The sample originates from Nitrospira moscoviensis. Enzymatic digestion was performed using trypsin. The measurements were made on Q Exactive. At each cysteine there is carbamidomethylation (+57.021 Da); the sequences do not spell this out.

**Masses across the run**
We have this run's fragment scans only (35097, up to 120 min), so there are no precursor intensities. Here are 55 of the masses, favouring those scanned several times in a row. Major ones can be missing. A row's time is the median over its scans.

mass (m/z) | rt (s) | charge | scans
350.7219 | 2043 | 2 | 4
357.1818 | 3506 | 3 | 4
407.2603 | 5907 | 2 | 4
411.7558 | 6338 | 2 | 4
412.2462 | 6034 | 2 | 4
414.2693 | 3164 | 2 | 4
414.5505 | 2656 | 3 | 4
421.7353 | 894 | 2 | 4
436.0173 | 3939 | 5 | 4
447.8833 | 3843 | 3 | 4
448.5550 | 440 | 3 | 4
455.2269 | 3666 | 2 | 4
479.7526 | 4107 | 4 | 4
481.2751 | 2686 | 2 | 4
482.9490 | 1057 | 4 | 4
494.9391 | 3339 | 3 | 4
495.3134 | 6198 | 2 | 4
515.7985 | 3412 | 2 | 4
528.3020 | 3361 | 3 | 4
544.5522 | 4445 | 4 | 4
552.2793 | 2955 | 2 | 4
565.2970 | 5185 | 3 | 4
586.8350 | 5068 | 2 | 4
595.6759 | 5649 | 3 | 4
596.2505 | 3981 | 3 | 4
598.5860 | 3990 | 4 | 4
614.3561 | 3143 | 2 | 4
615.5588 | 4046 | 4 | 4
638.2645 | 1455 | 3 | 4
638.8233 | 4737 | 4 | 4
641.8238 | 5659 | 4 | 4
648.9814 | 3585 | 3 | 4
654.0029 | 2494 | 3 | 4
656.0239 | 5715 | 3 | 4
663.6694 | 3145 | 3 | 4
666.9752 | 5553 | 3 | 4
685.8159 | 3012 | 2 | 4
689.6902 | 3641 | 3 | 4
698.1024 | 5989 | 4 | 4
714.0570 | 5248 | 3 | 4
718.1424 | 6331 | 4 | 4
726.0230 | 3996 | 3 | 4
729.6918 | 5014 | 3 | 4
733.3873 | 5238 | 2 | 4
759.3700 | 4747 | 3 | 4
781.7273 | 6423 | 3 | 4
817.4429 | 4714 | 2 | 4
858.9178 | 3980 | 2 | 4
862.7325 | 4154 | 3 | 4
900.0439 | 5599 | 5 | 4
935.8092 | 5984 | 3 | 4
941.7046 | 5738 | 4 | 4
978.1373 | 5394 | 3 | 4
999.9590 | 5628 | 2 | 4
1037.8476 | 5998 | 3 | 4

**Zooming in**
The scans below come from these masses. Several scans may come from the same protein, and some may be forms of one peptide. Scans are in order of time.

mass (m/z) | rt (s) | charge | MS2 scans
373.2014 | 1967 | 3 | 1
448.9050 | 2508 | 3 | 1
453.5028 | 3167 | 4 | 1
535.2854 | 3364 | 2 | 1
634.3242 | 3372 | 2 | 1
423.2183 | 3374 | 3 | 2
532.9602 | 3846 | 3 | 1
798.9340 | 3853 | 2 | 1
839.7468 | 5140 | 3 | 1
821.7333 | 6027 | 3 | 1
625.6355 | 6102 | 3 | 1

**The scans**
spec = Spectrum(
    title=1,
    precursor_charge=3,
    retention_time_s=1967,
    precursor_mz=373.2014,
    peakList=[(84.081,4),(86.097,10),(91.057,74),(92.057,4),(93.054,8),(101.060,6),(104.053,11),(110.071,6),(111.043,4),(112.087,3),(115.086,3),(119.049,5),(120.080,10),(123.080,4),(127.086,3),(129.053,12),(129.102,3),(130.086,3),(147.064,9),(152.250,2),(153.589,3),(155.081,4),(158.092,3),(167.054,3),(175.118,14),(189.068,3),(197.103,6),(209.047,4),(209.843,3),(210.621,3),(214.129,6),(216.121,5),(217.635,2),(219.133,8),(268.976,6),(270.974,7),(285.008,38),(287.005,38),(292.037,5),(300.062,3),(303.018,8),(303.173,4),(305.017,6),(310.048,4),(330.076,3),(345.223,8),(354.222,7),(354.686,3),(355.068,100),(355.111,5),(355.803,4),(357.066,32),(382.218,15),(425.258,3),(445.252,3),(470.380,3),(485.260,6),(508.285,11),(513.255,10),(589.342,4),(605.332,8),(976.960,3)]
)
Marked peaks:
* 175.12 = y1 +R
* 345.22 = y3 +GL
* 508.29 = y4 +Y
* 605.33 = y5 +P
* 303.17 = y5++
* 214.13 = b2 +GR
* 382.22 = b4 +PA
* 513.26 = b5 +M
* 158.09 = y1-NH3
* 197.10 = b2-NH3
* 354.22 = a4
* 485.26 = a5
* 86.10 = immonium L/I
* 104.05 = immonium M
* 112.09 = immonium R-NH3
Candidates:
  GRPAMPYGLR, probability 99%

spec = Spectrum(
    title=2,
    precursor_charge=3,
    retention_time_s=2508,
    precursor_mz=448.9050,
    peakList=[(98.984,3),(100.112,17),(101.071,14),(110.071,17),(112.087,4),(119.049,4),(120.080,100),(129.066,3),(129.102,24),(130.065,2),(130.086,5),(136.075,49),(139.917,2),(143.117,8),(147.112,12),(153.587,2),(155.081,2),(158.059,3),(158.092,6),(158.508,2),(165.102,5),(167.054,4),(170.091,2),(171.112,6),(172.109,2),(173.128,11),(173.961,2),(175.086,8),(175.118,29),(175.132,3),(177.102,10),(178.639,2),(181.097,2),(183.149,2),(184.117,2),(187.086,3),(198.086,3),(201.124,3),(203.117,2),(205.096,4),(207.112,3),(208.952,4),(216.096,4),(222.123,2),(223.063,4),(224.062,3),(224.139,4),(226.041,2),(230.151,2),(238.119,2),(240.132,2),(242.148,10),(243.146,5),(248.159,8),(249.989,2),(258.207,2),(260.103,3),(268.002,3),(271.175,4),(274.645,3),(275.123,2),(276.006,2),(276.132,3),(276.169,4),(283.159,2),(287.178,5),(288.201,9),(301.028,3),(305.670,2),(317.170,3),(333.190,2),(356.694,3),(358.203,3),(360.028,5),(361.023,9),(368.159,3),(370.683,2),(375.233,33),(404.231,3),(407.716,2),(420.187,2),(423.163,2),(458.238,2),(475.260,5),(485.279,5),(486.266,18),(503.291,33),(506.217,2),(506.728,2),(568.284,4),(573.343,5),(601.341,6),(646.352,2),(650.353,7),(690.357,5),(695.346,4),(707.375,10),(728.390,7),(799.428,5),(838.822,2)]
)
Marked peaks:
* 175.12 = y1 +R
* 288.20 = y2 +L
* 375.23 = y3 +S
* 503.29 = y4 +Q
* 650.35 = y5 +F
* 707.38 = y6 +G
* 276.17 = b2 +FK
* 404.23 = b3 +Q
* 475.26 = b4 +A
* 695.35 = b6 +YG
* 158.09 = y1-NH3
* 271.18 = y2-NH3
* 358.20 = y3-NH3
* 485.28 = y4-H2O
* 486.27 = y4-NH3
* 243.15 = y4-H2O++
* 317.17 = y5-NH3++
* 690.36 = y6-NH3
* 458.24 = b4-NH3
* 173.13 = int. SL-CO
* 177.10 = int. GF-CO
* 198.09 = int. QS-H2O
* 201.12 = int. SL
* 205.10 = int. GF
* 216.10 = int. QS
* 276.13 = int. FQ
* 368.16 = int. YGF
* 420.19 = int. QAYG
* 101.07 = immonium Q
* 112.09 = immonium R-NH3
* 120.08 = immonium F
* 136.08 = immonium Y
Candidates:
  FKQAYGFQSLR, probability 99%

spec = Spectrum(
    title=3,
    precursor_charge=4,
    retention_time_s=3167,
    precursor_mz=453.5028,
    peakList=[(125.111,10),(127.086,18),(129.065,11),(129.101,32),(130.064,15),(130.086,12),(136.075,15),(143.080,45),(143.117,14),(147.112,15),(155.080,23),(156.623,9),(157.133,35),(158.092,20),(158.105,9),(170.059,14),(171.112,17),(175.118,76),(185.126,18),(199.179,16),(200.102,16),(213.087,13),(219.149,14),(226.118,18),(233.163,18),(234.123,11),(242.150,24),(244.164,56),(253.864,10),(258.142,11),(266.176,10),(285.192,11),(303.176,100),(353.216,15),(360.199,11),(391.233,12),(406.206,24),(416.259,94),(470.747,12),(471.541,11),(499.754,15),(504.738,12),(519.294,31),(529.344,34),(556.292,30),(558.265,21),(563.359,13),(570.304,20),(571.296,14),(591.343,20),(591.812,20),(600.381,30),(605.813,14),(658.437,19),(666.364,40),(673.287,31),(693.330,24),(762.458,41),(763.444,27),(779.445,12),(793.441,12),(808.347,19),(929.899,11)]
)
Marked peaks:
* 175.12 = y1 +R
* 303.18 = y3 +GA
* 416.26 = y4 +L
* 529.34 = y5 +L
* 600.38 = y6 +A
* 558.27 = b6
* 673.29 = b7 +D
* 570.30 = b12++
* 605.81 = b13++ +A
* 158.09 = y1-NH3
* 504.74 = b11-H2O++
* 226.12 = int. GPA
* 242.15 = int. LGA
* 353.22 = int. PALA
Candidates:
  GRGATDDKGPALAALLGAR via the M+1 peak, probability 90%

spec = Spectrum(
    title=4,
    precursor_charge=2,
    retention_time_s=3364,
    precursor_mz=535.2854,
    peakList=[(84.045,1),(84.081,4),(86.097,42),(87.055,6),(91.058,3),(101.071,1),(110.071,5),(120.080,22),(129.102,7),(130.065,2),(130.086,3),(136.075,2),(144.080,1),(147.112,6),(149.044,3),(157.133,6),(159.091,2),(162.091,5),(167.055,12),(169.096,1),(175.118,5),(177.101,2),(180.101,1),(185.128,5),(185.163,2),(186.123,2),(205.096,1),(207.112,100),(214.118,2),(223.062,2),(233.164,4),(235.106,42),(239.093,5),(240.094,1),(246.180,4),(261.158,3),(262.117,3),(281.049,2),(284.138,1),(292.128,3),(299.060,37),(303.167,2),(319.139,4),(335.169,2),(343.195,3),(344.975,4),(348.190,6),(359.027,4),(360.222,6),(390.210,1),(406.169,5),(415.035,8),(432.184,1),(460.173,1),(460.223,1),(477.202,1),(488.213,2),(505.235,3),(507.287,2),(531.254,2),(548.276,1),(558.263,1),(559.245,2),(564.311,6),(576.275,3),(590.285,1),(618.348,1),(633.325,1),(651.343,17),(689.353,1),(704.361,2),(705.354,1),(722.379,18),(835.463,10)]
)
Marked peaks:
* 147.11 = y1 +K
* 246.18 = y2 +V
* 360.22 = y3 +N
* 507.29 = y4 +F
* 564.31 = y5 +G
* 651.34 = y6 +S
* 722.38 = y7 +A
* 835.46 = y8 +L
* 235.11 = b2 +SF
* 348.19 = b3 +L
* 129.10 = y1-H2O
* 130.09 = y1-NH3
* 343.20 = y3-NH3
* 633.33 = y6-H2O
* 705.35 = y7-NH3
* 207.11 = a2
* 157.13 = int. LA-CO
* 177.10 = int. GF-CO
* 185.13 = int. LA
* 186.12 = int. NV-CO
* 205.10 = int. GF
* 214.12 = int. NV
* 233.16 = int. FL-CO
* 261.16 = int. FL
* 262.12 = int. FN
* 292.13 = int. SGF
* 319.14 = int. GFN
* 406.17 = int. SGFN
* 84.08 = immonium K-NH3
* 86.10 = immonium L/I
* 87.06 = immonium N
* 120.08 = immonium F
Candidates:
  SFLASGFNVK, probability 99%

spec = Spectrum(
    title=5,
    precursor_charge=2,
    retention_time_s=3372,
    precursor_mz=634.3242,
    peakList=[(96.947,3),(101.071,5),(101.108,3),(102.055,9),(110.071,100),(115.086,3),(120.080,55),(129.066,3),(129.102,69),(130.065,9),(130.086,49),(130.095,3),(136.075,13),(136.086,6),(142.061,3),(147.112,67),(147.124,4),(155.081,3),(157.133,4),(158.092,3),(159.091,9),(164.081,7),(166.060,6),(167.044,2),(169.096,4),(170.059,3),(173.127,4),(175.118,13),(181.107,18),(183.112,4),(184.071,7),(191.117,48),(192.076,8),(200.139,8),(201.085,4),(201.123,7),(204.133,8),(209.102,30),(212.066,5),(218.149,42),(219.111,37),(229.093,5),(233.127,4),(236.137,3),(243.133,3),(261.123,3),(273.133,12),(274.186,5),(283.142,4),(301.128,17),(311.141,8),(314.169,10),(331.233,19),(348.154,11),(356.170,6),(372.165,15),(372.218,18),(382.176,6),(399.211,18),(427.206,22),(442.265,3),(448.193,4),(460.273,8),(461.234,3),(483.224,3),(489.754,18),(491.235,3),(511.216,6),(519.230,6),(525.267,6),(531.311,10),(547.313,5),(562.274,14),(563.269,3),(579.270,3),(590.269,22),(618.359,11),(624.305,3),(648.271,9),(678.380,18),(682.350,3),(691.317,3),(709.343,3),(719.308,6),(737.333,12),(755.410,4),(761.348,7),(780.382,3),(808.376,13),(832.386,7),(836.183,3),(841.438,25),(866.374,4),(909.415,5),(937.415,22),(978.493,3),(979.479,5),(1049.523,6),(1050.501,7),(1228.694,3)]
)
Marked peaks:
* 147.11 = y1 +K
* 218.15 = y2 +A
* 331.23 = y3 +L
* 460.27 = y4 +E
* 531.31 = y5 +A
* 678.38 = y6 +F
* 841.44 = y7 +Y
* 978.49 = y8 +H
* 489.75 = y8++
* 1049.52 = y9 +A
* 525.27 = y9++
* 219.11 = b2 +AF
* 427.21 = b4 +AH
* 590.27 = b5 +Y
* 737.33 = b6 +F
* 808.38 = b7 +A
* 937.42 = b8 +E
* 1050.50 = b9 +L
* 129.10 = y1-H2O
* 130.09 = y1-NH3
* 200.14 = y2-H2O
* 201.12 = y2-NH3
* 442.27 = y4-H2O
* 191.12 = a2
* 399.21 = a4
* 562.27 = a5
* 709.34 = a6
* 780.38 = a7
* 909.42 = a8
* 181.11 = int. AH-CO
* 201.09 = int. AE
* 209.10 = int. AH
* 243.13 = int. EL
* 273.13 = int. HY-CO
* 301.13 = int. HY
* 314.17 = int. AEL
* 348.15 = int. FAE
* 356.17 = int. FAH
* 372.17 = int. AHY
* 382.18 = int. YFA
* 448.19 = int. HYF
* 461.23 = int. FAEL
* 511.22 = int. YFAE
* 519.23 = int. FAHY
* 101.11 = immonium K
* 102.06 = immonium E
* 110.07 = immonium H
* 120.08 = immonium F
* 136.08 = immonium Y
Candidates:
  AFAHYFAELAK, probability 99%

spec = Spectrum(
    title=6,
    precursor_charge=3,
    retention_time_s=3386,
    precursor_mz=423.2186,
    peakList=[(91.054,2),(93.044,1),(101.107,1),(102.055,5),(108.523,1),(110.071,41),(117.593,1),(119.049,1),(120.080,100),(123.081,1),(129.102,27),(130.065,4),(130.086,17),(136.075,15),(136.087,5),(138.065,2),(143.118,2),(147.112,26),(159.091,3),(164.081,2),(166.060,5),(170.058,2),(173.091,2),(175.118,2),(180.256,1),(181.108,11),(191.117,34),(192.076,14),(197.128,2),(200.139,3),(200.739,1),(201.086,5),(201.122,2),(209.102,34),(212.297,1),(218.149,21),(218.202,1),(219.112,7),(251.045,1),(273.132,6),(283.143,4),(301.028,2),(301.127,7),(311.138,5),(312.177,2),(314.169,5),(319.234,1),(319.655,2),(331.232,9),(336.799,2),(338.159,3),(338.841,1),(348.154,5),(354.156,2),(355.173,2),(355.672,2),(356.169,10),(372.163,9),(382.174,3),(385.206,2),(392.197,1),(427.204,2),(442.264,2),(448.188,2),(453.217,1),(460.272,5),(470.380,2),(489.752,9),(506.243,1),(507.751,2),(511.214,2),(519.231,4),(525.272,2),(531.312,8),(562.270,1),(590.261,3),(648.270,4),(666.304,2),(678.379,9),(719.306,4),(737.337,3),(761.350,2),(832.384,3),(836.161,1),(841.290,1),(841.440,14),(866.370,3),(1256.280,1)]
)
The same neutral mass as scan 5, in a different charge state and at about the same time. Shared peaks include scan 5's y2, y3, y4, y5, y6, y7, y8++ and y9++.
Marked peaks:
* 147.11 = y1 +K
* 218.15 = y2 +A
* 331.23 = y3 +L
* 460.27 = y4 +E
* 531.31 = y5 +A
* 678.38 = y6 +F
* 841.44 = y7 +Y
* 489.75 = y8++ +H
* 525.27 = y9++ +A
* 219.11 = b2 +AF
* 427.20 = b4 +AH
* 737.34 = b6 +YF
* 129.10 = y1-H2O
* 130.09 = y1-NH3
* 200.14 = y2-H2O
* 201.12 = y2-NH3
* 442.26 = y4-H2O
* 191.12 = a2
* 173.09 = int. AE-CO
* 181.11 = int. AH-CO
* 201.09 = int. AE
* 209.10 = int. AH
* 273.13 = int. HY-CO
* 283.14 = int. YF-CO
* 301.13 = int. HY
* 311.14 = int. YF
* 314.17 = int. AEL
* 348.15 = int. FAE
* 356.17 = int. FAH
* 372.16 = int. AHY
* 382.17 = int. YFA
* 385.21 = int. AELA
* 511.21 = int. YFAE
* 519.23 = int. FAHY
* 101.11 = immonium K
* 102.06 = immonium E
* 110.07 = immonium H
* 120.08 = immonium F
* 136.08 = immonium Y
Candidates:
  AFAHYFAELAK, probability 99%

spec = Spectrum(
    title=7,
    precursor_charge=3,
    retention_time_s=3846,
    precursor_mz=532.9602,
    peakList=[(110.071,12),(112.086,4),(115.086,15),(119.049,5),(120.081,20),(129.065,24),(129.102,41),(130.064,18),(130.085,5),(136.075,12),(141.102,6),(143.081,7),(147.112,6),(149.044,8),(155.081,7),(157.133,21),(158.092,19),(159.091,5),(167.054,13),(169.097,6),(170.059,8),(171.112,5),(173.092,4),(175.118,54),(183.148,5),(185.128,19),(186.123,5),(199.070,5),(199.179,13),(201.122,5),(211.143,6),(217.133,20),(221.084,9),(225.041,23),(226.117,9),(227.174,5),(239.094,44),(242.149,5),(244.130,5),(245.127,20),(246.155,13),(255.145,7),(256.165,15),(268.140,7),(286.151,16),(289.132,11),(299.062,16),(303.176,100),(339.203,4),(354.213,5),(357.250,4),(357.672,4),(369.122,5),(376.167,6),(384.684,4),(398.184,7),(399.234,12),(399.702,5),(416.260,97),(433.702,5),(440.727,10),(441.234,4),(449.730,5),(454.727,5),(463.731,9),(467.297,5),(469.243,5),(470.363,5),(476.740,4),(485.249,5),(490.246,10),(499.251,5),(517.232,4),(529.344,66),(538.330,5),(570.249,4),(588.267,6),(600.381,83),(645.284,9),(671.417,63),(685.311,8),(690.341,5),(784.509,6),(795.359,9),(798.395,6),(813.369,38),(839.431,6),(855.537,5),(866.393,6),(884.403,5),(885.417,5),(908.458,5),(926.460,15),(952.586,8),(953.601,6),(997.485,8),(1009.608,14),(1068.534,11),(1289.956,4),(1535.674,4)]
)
Marked peaks:
* 175.12 = y1 +R
* 246.16 = y2 +A
* 303.18 = y3 +G
* 416.26 = y4 +L
* 529.34 = y5 +L
* 600.38 = y6 +A
* 671.42 = y7 +A
* 784.51 = y8 +L
* 855.54 = y9 +A
* 952.59 = y10 +P
* 1009.61 = y11 +G
* 129.07 = b2 +GA
* 588.27 = b6
* 645.28 = b7 +G
* 813.37 = b9 +PA
* 926.46 = b10 +L
* 463.73 = b10++
* 997.49 = b11 +A
* 499.25 = b11++
* 1068.53 = b12 +A
* 158.09 = y1-NH3
* 286.15 = y3-NH3
* 399.23 = y4-NH3
* 570.25 = b6-H2O
* 795.36 = b9-H2O
* 398.18 = b9-H2O++
* 454.73 = b10-H2O++
* 490.25 = b11-H2O++
* 115.09 = int. AA-CO
* 141.10 = int. PA-CO
* 143.08 = int. AA
* 155.08 = int. GP
* 157.13 = int. AL-CO
* 169.10 = int. PA
* 171.11 = int. LG
* 173.09 = int. AT
* 185.13 = int. AL
* 186.12 = int. KG
* 199.18 = int. LL-CO
* 226.12 = int. GPA
* 227.17 = int. LL
* 242.15 = int. LGA
* 244.13 = int. DK
* 256.17 = int. ALA
* 339.20 = int. GPAL
* 354.21 = int. KGPA
* 112.09 = immonium R-NH3
Candidates:
  GATDDKGPALAALLGAR, probability 99%

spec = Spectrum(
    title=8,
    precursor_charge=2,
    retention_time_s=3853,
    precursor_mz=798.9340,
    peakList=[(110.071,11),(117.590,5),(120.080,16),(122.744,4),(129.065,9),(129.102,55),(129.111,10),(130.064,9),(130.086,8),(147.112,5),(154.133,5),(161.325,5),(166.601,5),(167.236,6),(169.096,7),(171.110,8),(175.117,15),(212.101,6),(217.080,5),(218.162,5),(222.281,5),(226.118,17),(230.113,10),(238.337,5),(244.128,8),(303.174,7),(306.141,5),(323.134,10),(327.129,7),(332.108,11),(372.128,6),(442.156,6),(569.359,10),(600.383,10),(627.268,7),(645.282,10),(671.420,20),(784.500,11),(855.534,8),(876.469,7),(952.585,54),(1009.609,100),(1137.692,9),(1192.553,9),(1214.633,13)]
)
Same neutral mass as scan 7, at another charge and at about the same time. Recurring here: scan 7's y1, y3, y6, y7, y8, y9, y10 and y11.
Marked peaks:
* 175.12 = y1 +R
* 303.17 = y3 +GA
* 600.38 = y6 +ALL
* 671.42 = y7 +A
* 784.50 = y8 +L
* 855.53 = y9 +A
* 952.59 = y10 +P
* 1009.61 = y11 +G
* 1137.69 = y12 +K
* 569.36 = y12++
* 129.07 = b2 +GA
* 230.11 = b3 +T
* 645.28 = b7
* 212.10 = b3-H2O
* 327.13 = b4-H2O
* 442.16 = b5-H2O
* 627.27 = b7-H2O
* 169.10 = int. PA
* 171.11 = int. LG
* 217.08 = int. TD
* 226.12 = int. GPA
* 244.13 = int. DK
* 332.11 = int. TDD
Candidates:
  GATDDKGPALAALLGAR, probability 99%

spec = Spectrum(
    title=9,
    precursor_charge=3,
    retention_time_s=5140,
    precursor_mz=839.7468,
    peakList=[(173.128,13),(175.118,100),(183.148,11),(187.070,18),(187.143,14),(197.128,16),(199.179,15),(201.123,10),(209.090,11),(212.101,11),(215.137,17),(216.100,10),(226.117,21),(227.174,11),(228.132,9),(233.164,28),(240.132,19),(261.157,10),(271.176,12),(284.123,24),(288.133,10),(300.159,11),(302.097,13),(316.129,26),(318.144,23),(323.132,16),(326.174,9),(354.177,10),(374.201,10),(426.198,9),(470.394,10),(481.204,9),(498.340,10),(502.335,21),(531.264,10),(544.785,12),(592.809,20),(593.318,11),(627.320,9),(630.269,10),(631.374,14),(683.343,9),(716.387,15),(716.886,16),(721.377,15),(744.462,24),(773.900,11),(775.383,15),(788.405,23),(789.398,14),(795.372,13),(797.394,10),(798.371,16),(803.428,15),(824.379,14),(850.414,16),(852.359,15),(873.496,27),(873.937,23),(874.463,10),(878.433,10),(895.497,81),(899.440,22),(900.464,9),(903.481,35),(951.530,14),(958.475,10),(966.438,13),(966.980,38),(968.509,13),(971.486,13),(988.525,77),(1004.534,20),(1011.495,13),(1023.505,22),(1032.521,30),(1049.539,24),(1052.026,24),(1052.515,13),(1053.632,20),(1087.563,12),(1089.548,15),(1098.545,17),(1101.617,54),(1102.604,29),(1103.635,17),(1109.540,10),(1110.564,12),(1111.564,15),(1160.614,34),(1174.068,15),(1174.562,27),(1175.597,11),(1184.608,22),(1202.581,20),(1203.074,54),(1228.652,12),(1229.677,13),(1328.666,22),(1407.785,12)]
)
Marked peaks:
* 175.12 = y1 +R
* 716.39 = y6
* 803.43 = y7 +S
* 1087.56 = y9 +HF
* 1184.61 = y10 +P
* 592.81 = y10++
* 1328.67 = y12 +GS
* 721.38 = y13++ +I
* 850.41 = y15++ +EE
* 971.49 = y17++ +LE
* 261.16 = b2 +FL
* 627.32 = y11-H2O++
* 233.16 = a2
Candidates:
  FLWELEEEIGSPHFSQGLKDR, probability 90%

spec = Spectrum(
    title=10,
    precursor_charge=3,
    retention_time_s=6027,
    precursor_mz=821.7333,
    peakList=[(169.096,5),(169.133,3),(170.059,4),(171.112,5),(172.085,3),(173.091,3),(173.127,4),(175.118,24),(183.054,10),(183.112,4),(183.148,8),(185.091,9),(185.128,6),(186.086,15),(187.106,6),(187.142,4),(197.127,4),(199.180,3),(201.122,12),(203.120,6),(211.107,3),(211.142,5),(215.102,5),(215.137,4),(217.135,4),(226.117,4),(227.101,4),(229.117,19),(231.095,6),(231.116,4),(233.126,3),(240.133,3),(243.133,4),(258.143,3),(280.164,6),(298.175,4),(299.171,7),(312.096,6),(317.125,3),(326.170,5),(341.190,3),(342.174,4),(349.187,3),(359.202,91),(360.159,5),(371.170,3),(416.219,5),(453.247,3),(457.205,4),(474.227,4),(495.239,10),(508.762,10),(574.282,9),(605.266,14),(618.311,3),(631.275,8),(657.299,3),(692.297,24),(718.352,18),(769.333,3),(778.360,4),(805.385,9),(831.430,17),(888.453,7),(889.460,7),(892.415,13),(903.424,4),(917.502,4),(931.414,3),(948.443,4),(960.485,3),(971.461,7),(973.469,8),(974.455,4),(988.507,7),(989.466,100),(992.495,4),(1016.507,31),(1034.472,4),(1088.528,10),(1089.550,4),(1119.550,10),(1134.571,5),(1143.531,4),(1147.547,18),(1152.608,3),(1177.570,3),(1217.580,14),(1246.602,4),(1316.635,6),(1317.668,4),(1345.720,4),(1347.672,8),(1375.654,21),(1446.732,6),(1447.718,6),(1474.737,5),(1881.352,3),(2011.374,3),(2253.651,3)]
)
Marked peaks:
* 175.12 = y1 +R
* 359.20 = y3 +PS
* 474.23 = y4 +D
* 692.30 = y6 +SM
* 805.39 = y7 +I
* 892.42 = y8 +S
* 989.47 = y9 +P
* 495.24 = y9++
* 1088.53 = y10 +V
* 1217.58 = y11 +E
* 1316.64 = y12 +V
* 605.27 = b5
* 718.35 = b6 +L
* 831.43 = b7 +L
* 416.22 = b7++
* 888.45 = b8 +G
* 1016.51 = b9 +Q
* 508.76 = b9++
* 1147.55 = b10 +M
* 574.28 = b10++
* 1246.60 = b11 +V
* 1375.65 = b12 +E
* 1474.74 = b13 +V
* 341.19 = y3-H2O
* 342.17 = y3-NH3
* 457.21 = y4-NH3
* 971.46 = y9-H2O
* 1119.55 = a10
* 1347.67 = a12
* 1446.73 = a13
* 169.13 = int. VP-CO
* 171.11 = int. LG
* 173.13 = int. SI-CO
* 183.11 = int. SI-H2O
* 185.09 = int. PS
* 186.09 = int. GQ
* 197.13 = int. VP
* 201.12 = int. SI
* 203.12 = int. MV-CO
* 229.12 = int. DL
* 231.12 = int. MV
* 280.16 = int. PSI-H2O
* 298.18 = int. PSI
* 299.17 = int. LGQ
* 317.13 = int. GQM
* 326.17 = int. EVP
* 360.16 = int. MVE
* 631.28 = int. PSISMD
* 889.46 = b8 iso1
Candidates:
  GRFEDLLGQMVEVPSISMDPSR, probability 99%

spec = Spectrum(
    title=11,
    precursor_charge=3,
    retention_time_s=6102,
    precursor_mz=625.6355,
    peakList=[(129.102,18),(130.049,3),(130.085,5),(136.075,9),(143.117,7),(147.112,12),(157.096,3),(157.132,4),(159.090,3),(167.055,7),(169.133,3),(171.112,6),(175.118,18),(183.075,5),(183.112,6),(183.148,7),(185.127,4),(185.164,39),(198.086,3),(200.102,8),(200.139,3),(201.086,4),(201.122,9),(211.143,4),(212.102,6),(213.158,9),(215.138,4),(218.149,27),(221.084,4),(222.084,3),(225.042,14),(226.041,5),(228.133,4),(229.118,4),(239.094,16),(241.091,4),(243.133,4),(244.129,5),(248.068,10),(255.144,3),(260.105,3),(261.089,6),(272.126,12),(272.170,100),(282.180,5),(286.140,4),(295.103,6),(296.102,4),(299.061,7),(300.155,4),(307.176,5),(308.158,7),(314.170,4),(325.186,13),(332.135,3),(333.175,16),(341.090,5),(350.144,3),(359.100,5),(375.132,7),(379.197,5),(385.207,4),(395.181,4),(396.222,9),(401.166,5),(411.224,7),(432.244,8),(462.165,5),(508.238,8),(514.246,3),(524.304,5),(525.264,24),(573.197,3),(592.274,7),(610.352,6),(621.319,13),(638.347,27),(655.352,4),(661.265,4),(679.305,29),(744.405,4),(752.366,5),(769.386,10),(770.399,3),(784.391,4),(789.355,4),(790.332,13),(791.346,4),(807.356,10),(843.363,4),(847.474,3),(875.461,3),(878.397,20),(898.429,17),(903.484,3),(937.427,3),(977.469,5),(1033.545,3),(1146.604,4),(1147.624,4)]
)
Marked peaks:
* 147.11 = y1 +K
* 218.15 = y2 +A
* 333.18 = y3 +D
* 432.24 = y4 +V
* 592.27 = y5 +C
* 679.31 = y6 +S
* 807.36 = y7 +Q
* 878.40 = y8 +A
* 977.47 = y9 +V
* 212.10 = b2 +NP
* 325.19 = b3 +L
* 396.22 = b4 +A
* 525.26 = b5 +E
* 638.35 = b6 +L
* 769.39 = b7 +M
* 898.43 = b8 +E
* 129.10 = y1-H2O
* 130.09 = y1-NH3
* 200.14 = y2-H2O
* 201.12 = y2-NH3
* 789.36 = y7-H2O
* 790.33 = y7-NH3
* 395.18 = y7-H2O++
* 307.18 = b3-H2O
* 308.16 = b3-NH3
* 379.20 = b4-NH3
* 508.24 = b5-NH3
* 621.32 = b6-NH3
* 752.37 = b7-NH3
* 610.35 = a6
* 282.18 = int. PLA
* 286.14 = int. VDA
* 300.16 = int. EVA
* 314.17 = int. LAE
* 375.13 = int. CVD
* 411.22 = int. PLAE
* 462.17 = int. SCVD
* 524.30 = int. PLAEL
Candidates:
  NPLAELMEVAQSCVDAK, probability 99%

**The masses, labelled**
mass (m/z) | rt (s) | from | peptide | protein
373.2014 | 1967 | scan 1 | GRPAMPYGLR | Putative Peptidase M20 (A0A0K2GJ51)
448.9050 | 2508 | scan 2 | FKQAYGFQSLR | Putative Peptidase M20 (A0A0K2GJ51)
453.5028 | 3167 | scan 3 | GRGATDDKGPALAALLGAR via the M+1 peak | Putative Peptidase M20 (A0A0K2GJ51)
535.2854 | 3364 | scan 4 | SFLASGFNVK | Putative Peptidase M20 (A0A0K2GJ51)
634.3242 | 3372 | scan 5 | AFAHYFAELAK | Putative Peptidase M20 (A0A0K2GJ51)
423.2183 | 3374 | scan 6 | AFAHYFAELAK | Putative Peptidase M20 (A0A0K2GJ51)
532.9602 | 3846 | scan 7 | GATDDKGPALAALLGAR | Putative Peptidase M20 (A0A0K2GJ51)
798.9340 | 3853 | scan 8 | GATDDKGPALAALLGAR | Putative Peptidase M20 (A0A0K2GJ51)
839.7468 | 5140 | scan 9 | FLWELEEEIGSPHFSQGLKDR | Putative Peptidase M20 (A0A0K2GJ51)
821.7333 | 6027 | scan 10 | GRFEDLLGQMVEVPSISMDPSR | Putative Peptidase M20 (A0A0K2GJ51)
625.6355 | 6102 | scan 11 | NPLAELMEVAQSCVDAK | Putative Peptidase M20 (A0A0K2GJ51)

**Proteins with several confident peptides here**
- Scans 1, 2, 3, 4, 5, 6, 7, 8, 9, 10 and 11: 9 peptides of Putative Peptidase M20 (NITMOv2_4593, A0A0K2GJ51). These scans cover residues 16-37, 115-133, 146-166, 186-195, 222-238, 261-270, 272-282 and 441-451 of its 455 residues.